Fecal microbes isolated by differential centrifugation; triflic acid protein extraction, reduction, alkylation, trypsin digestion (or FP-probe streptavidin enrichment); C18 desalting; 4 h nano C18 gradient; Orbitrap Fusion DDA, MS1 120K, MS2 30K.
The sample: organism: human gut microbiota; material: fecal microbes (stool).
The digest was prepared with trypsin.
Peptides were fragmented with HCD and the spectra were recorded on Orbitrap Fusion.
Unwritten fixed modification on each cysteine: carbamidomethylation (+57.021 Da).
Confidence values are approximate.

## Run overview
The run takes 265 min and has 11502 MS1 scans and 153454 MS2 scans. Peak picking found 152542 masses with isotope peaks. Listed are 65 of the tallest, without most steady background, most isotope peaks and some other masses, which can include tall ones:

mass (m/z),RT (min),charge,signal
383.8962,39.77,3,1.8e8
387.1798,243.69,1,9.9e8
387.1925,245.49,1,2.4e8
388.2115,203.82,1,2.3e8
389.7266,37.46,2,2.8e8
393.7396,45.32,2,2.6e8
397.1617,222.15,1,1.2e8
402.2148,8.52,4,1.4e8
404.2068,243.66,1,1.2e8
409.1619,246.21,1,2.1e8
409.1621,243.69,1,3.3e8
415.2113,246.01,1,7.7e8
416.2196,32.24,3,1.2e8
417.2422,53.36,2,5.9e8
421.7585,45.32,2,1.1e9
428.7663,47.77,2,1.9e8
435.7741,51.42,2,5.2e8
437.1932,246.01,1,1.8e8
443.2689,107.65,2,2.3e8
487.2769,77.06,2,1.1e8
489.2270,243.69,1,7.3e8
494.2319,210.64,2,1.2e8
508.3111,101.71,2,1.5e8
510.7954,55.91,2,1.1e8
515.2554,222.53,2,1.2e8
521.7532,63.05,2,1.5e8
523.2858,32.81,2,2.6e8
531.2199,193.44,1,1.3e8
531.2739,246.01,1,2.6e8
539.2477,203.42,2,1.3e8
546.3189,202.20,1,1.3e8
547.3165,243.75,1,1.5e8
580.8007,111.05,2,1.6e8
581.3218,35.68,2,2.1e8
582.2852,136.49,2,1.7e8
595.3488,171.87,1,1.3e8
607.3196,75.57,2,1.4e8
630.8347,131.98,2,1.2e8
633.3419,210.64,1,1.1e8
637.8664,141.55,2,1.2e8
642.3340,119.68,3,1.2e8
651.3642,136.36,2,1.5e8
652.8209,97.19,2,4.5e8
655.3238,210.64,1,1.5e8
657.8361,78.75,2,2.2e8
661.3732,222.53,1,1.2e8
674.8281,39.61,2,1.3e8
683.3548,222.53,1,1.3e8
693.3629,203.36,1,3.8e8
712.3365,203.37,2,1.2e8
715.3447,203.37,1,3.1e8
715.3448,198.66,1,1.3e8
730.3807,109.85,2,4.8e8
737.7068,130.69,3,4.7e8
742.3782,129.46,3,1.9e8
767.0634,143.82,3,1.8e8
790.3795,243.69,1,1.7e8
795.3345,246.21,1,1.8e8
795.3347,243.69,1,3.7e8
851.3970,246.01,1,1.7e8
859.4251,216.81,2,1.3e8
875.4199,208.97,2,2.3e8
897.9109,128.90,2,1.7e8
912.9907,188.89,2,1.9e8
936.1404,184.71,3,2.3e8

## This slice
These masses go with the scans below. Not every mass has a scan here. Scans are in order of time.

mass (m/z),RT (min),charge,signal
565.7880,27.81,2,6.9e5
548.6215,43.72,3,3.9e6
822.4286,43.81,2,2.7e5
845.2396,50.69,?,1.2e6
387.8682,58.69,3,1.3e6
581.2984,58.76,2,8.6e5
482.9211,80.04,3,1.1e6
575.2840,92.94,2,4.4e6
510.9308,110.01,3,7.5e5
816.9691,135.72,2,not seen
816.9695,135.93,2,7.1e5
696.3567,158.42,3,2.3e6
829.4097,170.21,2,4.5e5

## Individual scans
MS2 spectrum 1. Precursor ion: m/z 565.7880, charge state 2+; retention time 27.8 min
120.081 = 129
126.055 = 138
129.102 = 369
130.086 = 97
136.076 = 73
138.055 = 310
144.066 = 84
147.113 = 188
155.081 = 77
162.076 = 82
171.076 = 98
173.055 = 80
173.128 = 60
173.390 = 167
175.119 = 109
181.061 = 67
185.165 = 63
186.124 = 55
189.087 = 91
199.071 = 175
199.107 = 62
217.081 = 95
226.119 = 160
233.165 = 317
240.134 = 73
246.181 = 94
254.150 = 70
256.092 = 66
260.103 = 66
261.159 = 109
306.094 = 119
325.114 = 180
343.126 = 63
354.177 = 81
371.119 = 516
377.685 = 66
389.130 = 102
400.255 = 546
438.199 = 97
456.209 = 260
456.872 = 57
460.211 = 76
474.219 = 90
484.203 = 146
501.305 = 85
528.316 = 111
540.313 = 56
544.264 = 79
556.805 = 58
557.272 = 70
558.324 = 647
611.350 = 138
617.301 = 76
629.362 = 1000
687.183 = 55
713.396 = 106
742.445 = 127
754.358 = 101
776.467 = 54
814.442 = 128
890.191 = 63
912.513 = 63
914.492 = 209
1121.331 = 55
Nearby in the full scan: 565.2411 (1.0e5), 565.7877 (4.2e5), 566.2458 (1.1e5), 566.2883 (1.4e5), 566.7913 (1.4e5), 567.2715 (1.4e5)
Suggested sequence: ESGDIAGTPGVK (0.99)
Identified fragments: 147.113 -> y(1)+, 246.181 -> y(2)+, 400.255 -> y(4)+, 501.305 -> y(5)+, 558.324 -> y(6)+, 629.362 -> y(7)+, 742.445 -> y(8)+, 914.492 -> y(10)+, 217.081 -> b(2)+, 389.130 -> b(4)+, 129.102 -> y(1)-H2O+, 130.086 -> y(1)-NH3+, 540.313 -> y(6)-H2O+, 611.350 -> y(7)-H2O+, 199.071 -> b(2)-H2O+, 256.092 -> b(3)-H2O+, 371.119 -> b(4)-H2O+, 484.203 -> b(5)-H2O+, 189.087 -> a(2)+, 557.272 -> parent-NH3++, 155.081 -> int(PG), 173.055 -> int(GD), 199.107 -> int(TP), 254.150 -> int(PGV)

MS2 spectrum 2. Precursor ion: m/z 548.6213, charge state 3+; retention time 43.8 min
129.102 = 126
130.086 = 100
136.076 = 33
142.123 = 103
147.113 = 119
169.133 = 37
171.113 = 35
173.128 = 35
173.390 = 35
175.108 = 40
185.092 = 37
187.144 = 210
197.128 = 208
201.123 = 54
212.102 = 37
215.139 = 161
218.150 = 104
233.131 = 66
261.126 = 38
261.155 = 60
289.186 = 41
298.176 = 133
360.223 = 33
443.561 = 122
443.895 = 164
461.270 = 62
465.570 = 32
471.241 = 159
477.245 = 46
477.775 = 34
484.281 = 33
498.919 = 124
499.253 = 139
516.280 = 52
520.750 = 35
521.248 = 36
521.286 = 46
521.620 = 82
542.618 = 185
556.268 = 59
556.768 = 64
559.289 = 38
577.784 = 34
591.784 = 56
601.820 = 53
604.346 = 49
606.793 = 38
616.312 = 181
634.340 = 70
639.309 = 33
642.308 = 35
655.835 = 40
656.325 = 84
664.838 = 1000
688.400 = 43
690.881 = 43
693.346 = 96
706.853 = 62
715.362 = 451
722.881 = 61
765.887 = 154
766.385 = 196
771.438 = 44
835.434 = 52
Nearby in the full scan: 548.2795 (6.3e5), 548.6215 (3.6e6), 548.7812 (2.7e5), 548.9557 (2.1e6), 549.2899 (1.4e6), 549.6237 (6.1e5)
Suggested sequence: ITTPNENNRPFAAAK (0.99)
Identified fragments: 147.113 -> y(1)+, 218.150 -> y(2)+, 289.186 -> y(3)+, 360.223 -> y(4)+, 604.346 -> y(6)+, 559.289 -> y(10)++, 616.312 -> y(11)++, 664.838 -> y(12)++, 443.561 -> y(12)+++, 715.362 -> y(13)++, 477.245 -> y(13)+++, 765.887 -> y(14)++, 215.139 -> b(2)+, 656.325 -> b(6)+, 129.102 -> y(1)-H2O+, 130.086 -> y(1)-NH3+, 201.123 -> y(2)-NH3+, 655.835 -> y(12)-H2O++, 706.853 -> y(13)-NH3++, 197.128 -> b(2)-H2O+, 298.176 -> b(3)-H2O+, 187.144 -> a(2)+, 542.618 -> parent-H2O+++, 212.102 -> int(PN), 443.895 -> y(12)+++ iso1, 766.385 -> y(14)++ iso1

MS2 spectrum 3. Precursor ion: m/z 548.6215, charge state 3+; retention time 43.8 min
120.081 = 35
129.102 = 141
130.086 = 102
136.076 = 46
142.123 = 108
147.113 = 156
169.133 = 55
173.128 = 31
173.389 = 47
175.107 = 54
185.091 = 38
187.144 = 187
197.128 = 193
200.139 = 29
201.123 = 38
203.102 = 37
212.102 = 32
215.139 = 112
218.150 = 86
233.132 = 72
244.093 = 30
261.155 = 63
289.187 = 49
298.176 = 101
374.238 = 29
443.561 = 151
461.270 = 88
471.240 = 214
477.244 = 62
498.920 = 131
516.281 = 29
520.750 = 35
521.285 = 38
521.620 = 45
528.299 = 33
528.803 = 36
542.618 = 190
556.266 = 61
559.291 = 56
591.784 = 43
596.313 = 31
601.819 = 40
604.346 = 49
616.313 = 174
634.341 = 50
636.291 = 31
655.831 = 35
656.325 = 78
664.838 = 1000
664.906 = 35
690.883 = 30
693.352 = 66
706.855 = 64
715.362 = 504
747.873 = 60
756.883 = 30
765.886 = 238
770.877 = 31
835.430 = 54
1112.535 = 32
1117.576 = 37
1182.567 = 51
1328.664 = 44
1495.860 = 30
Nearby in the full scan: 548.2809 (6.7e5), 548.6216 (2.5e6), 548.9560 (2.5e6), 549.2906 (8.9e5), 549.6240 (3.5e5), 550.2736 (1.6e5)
The same precursor as scan 2 and at about the same time. Recurring here: scan 2's y(6)+, y(10)++, y(11)++, y(12)++, y(12)+++, y(13)++, y(13)+++ and y(14)++.
Suggested sequence: ITTPNENNRPFAAAK (0.99)
Identified fragments: 147.113 -> y(1)+, 218.150 -> y(2)+, 289.187 -> y(3)+, 604.346 -> y(6)+, 1117.576 -> y(10)+, 559.291 -> y(10)++, 616.313 -> y(11)++, 1328.664 -> y(12)+, 664.838 -> y(12)++, 443.561 -> y(12)+++, 715.362 -> y(13)++, 477.244 -> y(13)+++, 765.886 -> y(14)++, 215.139 -> b(2)+, 656.325 -> b(6)+, 129.102 -> y(1)-H2O+, 130.086 -> y(1)-NH3+, 200.139 -> y(2)-H2O+, 201.123 -> y(2)-NH3+, 655.831 -> y(12)-H2O++, 706.855 -> y(13)-NH3++, 756.883 -> y(14)-H2O++, 197.128 -> b(2)-H2O+, 298.176 -> b(3)-H2O+, 187.144 -> a(2)+, 542.618 -> parent-H2O+++, 175.107 -> int(TT-CO), 185.091 -> int(TT-H2O), 203.102 -> int(TT), 212.102 -> int(PN), 244.093 -> int(NE), 120.081 -> imm. F

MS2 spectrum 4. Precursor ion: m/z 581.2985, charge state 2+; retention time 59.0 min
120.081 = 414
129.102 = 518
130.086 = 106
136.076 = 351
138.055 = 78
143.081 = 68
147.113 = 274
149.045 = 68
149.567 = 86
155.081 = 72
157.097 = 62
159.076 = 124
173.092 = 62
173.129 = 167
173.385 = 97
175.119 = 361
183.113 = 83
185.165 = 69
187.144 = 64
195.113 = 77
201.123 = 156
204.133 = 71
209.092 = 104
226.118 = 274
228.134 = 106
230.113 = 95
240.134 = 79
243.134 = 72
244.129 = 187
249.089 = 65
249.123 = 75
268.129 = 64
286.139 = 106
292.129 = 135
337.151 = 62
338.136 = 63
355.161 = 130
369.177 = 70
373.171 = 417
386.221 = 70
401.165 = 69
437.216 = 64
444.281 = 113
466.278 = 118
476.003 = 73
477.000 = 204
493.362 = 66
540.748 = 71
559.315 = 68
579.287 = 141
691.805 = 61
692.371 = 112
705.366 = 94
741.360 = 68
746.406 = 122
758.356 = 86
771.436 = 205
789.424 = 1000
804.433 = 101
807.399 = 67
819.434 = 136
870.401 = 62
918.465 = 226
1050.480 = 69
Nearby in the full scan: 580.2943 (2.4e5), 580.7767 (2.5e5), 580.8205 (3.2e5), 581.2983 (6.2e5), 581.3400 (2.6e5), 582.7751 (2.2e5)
Suggested sequence: DKEPLAAFDR (0.99)
Identified fragments: 175.119 -> y(1)+, 437.216 -> y(3)+, 579.287 -> y(5)+, 692.371 -> y(6)+, 789.424 -> y(7)+, 918.465 -> y(8)+, 244.129 -> b(2)+, 373.171 -> b(3)+, 226.118 -> b(2)-H2O+, 355.161 -> b(3)-H2O+, 120.081 -> imm. F

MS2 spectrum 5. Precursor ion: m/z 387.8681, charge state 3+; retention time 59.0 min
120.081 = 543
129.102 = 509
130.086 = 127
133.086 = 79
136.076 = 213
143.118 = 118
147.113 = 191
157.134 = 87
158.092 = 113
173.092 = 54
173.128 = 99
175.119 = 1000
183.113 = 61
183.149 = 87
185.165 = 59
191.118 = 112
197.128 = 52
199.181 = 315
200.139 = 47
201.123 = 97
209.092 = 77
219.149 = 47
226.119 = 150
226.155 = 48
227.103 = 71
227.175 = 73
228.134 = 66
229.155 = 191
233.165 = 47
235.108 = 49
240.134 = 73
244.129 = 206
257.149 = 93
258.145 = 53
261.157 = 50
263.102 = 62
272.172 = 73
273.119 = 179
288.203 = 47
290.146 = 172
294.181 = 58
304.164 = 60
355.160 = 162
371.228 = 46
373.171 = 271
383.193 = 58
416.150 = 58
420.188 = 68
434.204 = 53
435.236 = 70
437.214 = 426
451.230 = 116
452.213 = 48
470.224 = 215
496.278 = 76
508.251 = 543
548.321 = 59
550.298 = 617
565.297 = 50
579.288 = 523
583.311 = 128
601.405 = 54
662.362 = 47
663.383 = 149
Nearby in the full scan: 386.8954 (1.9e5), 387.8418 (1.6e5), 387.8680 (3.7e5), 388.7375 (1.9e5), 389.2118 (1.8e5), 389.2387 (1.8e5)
The same neutral mass as scan 4, in a different charge state and at about the same time. The peaks in common include scan 4's b(2)+, b(3)+, y(1)+, y(3)+ and y(5)+.
Suggested sequence: DKEPLAAFDR (0.99)
Identified fragments: 175.119 -> y(1)+, 290.146 -> y(2)+, 437.214 -> y(3)+, 508.251 -> y(4)+, 579.288 -> y(5)+, 244.129 -> b(2)+, 373.171 -> b(3)+, 470.224 -> b(4)+, 583.311 -> b(5)+, 158.092 -> y(1)-NH3+, 273.119 -> y(2)-NH3+, 420.188 -> y(3)-NH3+, 226.119 -> b(2)-H2O+, 227.103 -> b(2)-NH3+, 355.160 -> b(3)-H2O+, 452.213 -> b(4)-H2O+, 565.297 -> b(5)-H2O+, 235.108 -> int(FD-CO), 240.134 -> int(KE-H2O), 258.145 -> int(KE), 263.102 -> int(FD), 120.081 -> imm. F

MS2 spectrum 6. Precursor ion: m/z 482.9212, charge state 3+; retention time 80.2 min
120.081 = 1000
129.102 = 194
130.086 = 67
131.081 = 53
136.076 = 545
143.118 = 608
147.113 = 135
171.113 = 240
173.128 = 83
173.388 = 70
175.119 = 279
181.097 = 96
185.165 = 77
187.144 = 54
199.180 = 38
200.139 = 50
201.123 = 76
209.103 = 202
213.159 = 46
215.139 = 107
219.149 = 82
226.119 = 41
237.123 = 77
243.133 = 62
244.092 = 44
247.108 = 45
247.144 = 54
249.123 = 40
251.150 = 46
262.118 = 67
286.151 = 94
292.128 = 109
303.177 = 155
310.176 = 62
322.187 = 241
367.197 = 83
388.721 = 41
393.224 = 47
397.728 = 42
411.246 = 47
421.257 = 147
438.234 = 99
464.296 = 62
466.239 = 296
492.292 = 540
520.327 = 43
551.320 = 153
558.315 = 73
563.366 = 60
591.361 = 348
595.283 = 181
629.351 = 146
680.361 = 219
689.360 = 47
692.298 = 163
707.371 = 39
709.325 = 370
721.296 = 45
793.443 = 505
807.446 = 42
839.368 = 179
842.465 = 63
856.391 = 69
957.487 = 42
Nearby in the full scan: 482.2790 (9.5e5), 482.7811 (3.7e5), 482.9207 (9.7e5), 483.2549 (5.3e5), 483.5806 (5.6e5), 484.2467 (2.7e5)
Suggested sequence: AHLVAVFNEYQR (0.99)
Identified fragments: 175.119 -> y(1)+, 303.177 -> y(2)+, 466.239 -> y(3)+, 595.283 -> y(4)+, 709.325 -> y(5)+, 856.391 -> y(6)+, 209.103 -> b(2)+, 322.187 -> b(3)+, 421.257 -> b(4)+, 492.292 -> b(5)+, 591.361 -> b(6)+, 286.151 -> y(2)-NH3+, 692.298 -> y(5)-NH3+, 839.368 -> y(6)-NH3+, 464.296 -> a(5)+, 563.366 -> a(6)+, 143.118 -> int(VA-CO), 171.113 -> int(VA), 185.165 -> int(LV-CO), 213.159 -> int(LV), 219.149 -> int(VF-CO), 244.092 -> int(NE), 247.144 -> int(VF), 251.150 -> int(HL), 262.118 -> int(FN), 292.128 -> int(YQ), 120.081 -> imm. F, 136.076 -> imm. Y

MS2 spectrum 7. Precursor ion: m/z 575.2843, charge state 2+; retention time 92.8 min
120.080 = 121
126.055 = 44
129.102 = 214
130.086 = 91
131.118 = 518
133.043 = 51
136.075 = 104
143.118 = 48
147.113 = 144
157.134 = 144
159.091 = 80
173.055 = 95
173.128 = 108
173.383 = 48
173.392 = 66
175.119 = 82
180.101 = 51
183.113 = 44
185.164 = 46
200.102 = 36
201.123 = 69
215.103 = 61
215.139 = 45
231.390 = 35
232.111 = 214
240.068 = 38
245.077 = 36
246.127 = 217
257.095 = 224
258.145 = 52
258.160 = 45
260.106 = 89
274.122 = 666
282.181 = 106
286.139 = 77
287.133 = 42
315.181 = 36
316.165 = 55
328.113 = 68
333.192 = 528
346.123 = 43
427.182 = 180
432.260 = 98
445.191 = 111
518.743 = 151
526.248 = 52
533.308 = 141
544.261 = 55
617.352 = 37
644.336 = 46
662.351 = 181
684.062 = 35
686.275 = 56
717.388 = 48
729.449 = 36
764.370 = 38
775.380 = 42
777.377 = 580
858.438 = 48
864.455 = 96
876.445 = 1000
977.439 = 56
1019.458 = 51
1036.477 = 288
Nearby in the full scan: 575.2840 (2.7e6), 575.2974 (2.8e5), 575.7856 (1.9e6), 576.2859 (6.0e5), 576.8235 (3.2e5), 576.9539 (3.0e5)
Suggested sequence: LCVDETVWK (0.99)
Identified fragments: 147.113 -> y(1)+, 333.192 -> y(2)+, 432.260 -> y(3)+, 533.308 -> y(4)+, 662.351 -> y(5)+, 777.377 -> y(6)+, 876.445 -> y(7)+, 1036.477 -> y(8)+, 518.743 -> y(8)++, 274.122 -> b(2)+, 129.102 -> y(1)-H2O+, 130.086 -> y(1)-NH3+, 315.181 -> y(2)-H2O+, 316.165 -> y(2)-NH3+, 644.336 -> y(5)-H2O+, 858.438 -> y(7)-H2O+, 1019.458 -> y(8)-NH3+, 246.127 -> a(2)+, 173.128 -> int(TV-CO), 183.113 -> int(TV-H2O), 201.123 -> int(TV), 215.103 -> int(VD), 232.111 -> int(CV-CO), 245.077 -> int(DE), 260.106 -> int(CV), 328.113 -> int(DET-H2O), 346.123 -> int(DET), 445.191 -> int(VDET), 133.043 -> imm. C(cam), 159.091 -> imm. W

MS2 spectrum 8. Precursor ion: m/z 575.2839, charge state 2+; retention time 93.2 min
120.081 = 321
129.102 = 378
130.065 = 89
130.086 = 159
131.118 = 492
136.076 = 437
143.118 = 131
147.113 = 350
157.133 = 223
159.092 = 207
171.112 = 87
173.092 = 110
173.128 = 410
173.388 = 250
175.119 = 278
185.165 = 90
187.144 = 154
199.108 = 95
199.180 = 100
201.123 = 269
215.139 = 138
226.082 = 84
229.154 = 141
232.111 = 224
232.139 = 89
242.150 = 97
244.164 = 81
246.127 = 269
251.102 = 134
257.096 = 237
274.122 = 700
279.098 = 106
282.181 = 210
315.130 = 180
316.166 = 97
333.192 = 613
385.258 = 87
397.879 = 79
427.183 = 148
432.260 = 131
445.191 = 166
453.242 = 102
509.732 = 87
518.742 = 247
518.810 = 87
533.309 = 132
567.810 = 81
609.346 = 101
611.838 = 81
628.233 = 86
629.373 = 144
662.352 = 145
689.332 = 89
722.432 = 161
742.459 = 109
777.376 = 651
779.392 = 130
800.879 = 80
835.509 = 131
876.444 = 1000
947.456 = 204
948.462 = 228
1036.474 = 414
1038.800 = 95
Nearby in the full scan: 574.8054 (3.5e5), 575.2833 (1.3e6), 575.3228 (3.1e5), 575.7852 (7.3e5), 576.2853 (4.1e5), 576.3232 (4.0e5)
Same precursor as scan 7 and at about the same time. Recurring here: that scan's y(2)+, y(3)+, y(4)+, y(5)+, y(6)+, y(7)+, y(8)+ and y(8)++.
Suggested sequence: LCVDETVWK (0.99)
Identified fragments: 147.113 -> y(1)+, 333.192 -> y(2)+, 432.260 -> y(3)+, 533.309 -> y(4)+, 662.352 -> y(5)+, 777.376 -> y(6)+, 876.444 -> y(7)+, 1036.474 -> y(8)+, 518.742 -> y(8)++, 274.122 -> b(2)+, 129.102 -> y(1)-H2O+, 130.086 -> y(1)-NH3+, 316.166 -> y(2)-NH3+, 509.732 -> y(8)-H2O++, 246.127 -> a(2)+, 445.191 -> int(VDET), 159.092 -> imm. W

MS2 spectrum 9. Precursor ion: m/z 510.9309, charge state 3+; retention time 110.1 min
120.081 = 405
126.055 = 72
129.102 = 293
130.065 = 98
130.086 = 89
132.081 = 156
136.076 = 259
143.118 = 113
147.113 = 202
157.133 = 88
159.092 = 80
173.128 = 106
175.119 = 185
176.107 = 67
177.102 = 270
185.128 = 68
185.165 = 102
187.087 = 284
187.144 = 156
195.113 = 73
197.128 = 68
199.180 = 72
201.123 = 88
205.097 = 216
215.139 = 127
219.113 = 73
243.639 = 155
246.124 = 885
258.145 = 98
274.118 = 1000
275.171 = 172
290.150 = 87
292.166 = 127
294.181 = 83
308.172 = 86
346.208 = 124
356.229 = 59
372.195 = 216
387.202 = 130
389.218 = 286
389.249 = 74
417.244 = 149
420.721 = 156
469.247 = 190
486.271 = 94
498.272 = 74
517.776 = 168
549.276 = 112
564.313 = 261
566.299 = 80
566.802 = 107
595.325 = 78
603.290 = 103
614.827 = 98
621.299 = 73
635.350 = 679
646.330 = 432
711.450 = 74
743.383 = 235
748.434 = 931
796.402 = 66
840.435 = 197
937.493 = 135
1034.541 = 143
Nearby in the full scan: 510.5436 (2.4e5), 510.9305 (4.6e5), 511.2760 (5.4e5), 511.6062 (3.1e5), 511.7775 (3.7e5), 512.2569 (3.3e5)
Suggested sequence: PPDRQPPLQDPDR (0.30); ATCSLLPPPSFSPR via the M+1 peak (0.15)
More than one peptide fits the precursor and some of the fragments.
Identified fragments (top candidate): 175.119 -> y(1)+, 290.150 -> y(2)+, 387.202 -> y(3)+, 743.383 -> y(6)+, 372.195 -> y(6)++, 840.435 -> y(7)+, 420.721 -> y(7)++, 937.493 -> y(8)+, 469.247 -> y(8)++, 195.113 -> b(2)+, 177.102 -> b(2)-H2O+

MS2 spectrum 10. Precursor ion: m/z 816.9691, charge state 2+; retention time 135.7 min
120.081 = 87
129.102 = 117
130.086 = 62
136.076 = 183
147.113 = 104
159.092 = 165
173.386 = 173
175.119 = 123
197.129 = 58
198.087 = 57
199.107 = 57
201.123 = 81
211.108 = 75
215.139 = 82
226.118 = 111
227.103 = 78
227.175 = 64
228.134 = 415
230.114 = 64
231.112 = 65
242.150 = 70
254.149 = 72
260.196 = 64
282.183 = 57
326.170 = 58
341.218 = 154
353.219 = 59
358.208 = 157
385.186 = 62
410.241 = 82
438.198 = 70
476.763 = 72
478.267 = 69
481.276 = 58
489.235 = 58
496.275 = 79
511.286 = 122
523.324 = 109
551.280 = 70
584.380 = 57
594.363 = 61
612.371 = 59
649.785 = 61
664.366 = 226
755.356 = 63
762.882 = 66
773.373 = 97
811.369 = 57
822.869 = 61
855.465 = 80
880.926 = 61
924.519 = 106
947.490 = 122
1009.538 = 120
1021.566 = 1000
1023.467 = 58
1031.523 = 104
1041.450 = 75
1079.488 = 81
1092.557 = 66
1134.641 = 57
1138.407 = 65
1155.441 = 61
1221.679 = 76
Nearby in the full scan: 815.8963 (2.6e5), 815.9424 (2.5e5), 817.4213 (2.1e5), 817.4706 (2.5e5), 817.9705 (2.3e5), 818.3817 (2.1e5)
Suggested sequence: VQLASLPPAGDILPNK (0.99)
Identified fragments: 147.113 -> y(1)+, 358.208 -> y(3)+, 584.380 -> y(5)+, 924.519 -> y(9)+, 1021.566 -> y(10)+, 511.286 -> y(10)++, 1134.641 -> y(11)+, 1221.679 -> y(12)+, 228.134 -> b(2)+, 341.218 -> b(3)+, 612.371 -> b(6)+, 129.102 -> y(1)-H2O+, 130.086 -> y(1)-NH3+, 211.108 -> b(2)-NH3+, 481.276 -> b(5)-H2O+, 594.363 -> b(6)-H2O+, 226.118 -> int(PAG), 438.198 -> int(PPAGD), 551.280 -> int(PPAGDI)

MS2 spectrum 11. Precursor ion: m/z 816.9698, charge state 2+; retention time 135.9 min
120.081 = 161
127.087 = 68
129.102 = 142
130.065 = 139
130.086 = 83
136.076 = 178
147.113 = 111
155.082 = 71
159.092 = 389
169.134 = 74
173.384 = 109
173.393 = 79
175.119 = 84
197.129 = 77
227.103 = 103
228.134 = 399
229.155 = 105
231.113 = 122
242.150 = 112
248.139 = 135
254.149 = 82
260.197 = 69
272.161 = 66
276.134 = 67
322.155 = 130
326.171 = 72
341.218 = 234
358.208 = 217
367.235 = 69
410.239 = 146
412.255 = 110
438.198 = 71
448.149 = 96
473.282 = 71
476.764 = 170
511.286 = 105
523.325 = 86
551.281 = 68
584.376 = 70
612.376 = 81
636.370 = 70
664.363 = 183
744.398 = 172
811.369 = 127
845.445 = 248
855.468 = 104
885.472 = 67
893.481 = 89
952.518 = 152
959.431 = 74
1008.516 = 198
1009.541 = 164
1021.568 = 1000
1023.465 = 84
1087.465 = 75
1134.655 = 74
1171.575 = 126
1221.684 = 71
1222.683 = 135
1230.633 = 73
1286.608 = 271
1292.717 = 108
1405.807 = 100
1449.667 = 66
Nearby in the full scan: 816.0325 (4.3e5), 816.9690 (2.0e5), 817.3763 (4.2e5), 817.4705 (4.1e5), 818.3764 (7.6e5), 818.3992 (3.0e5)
Same precursor as scan 10 and at about the same time. The peaks in common include scan 10's b(6)+, y(1)+, y(3)+, y(5)+, y(10)+, y(10)++, y(11)+ and y(12)+.
Suggested sequence: VQLASLPPAGDILPNK (0.99)
Identified fragments: 147.113 -> y(1)+, 358.208 -> y(3)+, 584.376 -> y(5)+, 1021.568 -> y(10)+, 511.286 -> y(10)++, 1134.655 -> y(11)+, 1221.684 -> y(12)+, 1292.717 -> y(13)+, 1405.807 -> y(14)+, 228.134 -> b(2)+, 341.218 -> b(3)+, 412.255 -> b(4)+, 612.376 -> b(6)+, 129.102 -> y(1)-H2O+, 130.086 -> y(1)-NH3+, 254.149 -> int(LAS-H2O), 272.161 -> int(LAS), 438.198 -> int(PPAGD), 551.281 -> int(PPAGDI)

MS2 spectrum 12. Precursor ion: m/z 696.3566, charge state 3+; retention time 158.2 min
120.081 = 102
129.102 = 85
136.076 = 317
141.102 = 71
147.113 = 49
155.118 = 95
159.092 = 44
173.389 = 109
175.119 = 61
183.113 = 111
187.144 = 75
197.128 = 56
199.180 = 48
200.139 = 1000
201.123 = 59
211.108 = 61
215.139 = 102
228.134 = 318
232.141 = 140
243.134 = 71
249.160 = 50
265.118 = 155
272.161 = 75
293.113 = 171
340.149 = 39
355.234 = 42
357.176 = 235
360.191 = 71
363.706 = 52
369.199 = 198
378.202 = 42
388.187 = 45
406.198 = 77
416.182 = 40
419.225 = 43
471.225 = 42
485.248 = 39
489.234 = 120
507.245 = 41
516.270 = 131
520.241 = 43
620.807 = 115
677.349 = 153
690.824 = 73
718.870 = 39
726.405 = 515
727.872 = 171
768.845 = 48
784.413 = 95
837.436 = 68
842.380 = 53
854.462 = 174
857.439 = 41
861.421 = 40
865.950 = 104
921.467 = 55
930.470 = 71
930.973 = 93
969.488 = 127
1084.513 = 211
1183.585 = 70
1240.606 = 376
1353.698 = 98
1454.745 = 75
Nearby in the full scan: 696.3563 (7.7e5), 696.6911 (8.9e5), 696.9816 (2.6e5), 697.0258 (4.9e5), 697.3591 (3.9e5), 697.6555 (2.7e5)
Suggested sequence: NIEYLTLGVDDQPLFHGR (0.99)
Identified fragments: 175.119 -> y(1)+, 232.141 -> y(2)+, 369.199 -> y(3)+, 516.270 -> y(4)+, 726.405 -> y(6)+, 363.706 -> y(6)++, 854.462 -> y(7)+, 969.488 -> y(8)+, 485.248 -> y(8)++, 1084.513 -> y(9)+, 1183.585 -> y(10)+, 1240.606 -> y(11)+, 620.807 -> y(11)++, 1353.698 -> y(12)+, 677.349 -> y(12)++, 1454.745 -> y(13)+, 727.872 -> y(13)++, 784.413 -> y(14)++, 865.950 -> y(15)++, 930.470 -> y(16)++, 228.134 -> b(2)+, 357.176 -> b(3)+, 520.241 -> b(4)+, 837.436 -> y(7)-NH3+, 419.225 -> y(7)-NH3++, 718.870 -> y(13)-H2O++, 857.439 -> y(15)-NH3++, 921.467 -> y(16)-H2O++, 211.108 -> b(2)-NH3+, 340.149 -> b(3)-NH3+, 200.139 -> a(2)+, 187.144 -> int(LT-CO), 197.128 -> int(LT-H2O), 215.139 -> int(LT), 243.134 -> int(IE), 265.118 -> int(EY-CO), 272.161 -> int(TLG), 293.113 -> int(EY), 360.191 -> int(YLT-H2O), 378.202 -> int(YLT), 388.187 -> int(IEY-H2O), 406.198 -> int(IEY), 507.245 -> int(EYLT), 120.081 -> imm. F, 136.076 -> imm. Y, 930.973 -> y(16)++ iso1

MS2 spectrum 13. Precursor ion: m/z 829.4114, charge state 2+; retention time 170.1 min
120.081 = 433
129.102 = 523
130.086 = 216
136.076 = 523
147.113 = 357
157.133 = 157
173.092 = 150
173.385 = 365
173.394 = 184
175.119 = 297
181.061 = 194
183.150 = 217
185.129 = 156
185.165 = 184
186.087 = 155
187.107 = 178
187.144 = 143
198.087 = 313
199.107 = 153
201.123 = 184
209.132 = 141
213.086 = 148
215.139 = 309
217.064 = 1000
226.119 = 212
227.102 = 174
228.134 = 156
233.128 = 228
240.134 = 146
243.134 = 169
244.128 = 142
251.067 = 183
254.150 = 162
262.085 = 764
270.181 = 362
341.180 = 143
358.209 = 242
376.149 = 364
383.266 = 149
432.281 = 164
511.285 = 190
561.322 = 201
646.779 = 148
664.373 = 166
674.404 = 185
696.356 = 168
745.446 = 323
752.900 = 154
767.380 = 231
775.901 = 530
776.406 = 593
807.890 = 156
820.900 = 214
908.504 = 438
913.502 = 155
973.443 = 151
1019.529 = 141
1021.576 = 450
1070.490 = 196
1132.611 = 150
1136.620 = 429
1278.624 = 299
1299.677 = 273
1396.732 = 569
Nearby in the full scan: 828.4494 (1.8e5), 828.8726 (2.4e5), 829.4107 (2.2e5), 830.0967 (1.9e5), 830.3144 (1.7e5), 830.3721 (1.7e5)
Suggested sequence: M(+15.99)NPYDLYALETALK (0.99)
Identified fragments: 147.113 -> y(1)+, 432.281 -> y(4)+, 561.322 -> y(5)+, 674.404 -> y(6)+, 745.446 -> y(7)+, 908.504 -> y(8)+, 1136.620 -> y(10)+, 1299.677 -> y(11)+, 1396.732 -> y(12)+, 262.085 -> b(2)+, 129.102 -> y(1)-H2O+, 130.086 -> y(1)-NH3+, 198.087 -> b(2)-CH4SO+, 820.900 -> parent-NH3++, 376.149 -> int(PYD), 136.076 -> imm. Y

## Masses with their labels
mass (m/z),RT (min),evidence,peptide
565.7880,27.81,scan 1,ESGDIAGTPGVK
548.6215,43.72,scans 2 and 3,ITTPNENNRPFAAAK
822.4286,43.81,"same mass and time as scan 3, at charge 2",ITTPNENNRPFAAAK
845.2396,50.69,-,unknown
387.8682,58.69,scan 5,DKEPLAAFDR
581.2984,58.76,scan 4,DKEPLAAFDR
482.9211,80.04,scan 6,AHLVAVFNEYQR
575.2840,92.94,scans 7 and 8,LCVDETVWK
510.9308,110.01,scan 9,PPDRQPPLQDPDR (only a guess)
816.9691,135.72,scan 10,VQLASLPPAGDILPNK
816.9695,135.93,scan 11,VQLASLPPAGDILPNK
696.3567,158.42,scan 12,NIEYLTLGVDDQPLFHGR
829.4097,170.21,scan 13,M(+15.99)NPYDLYALETALK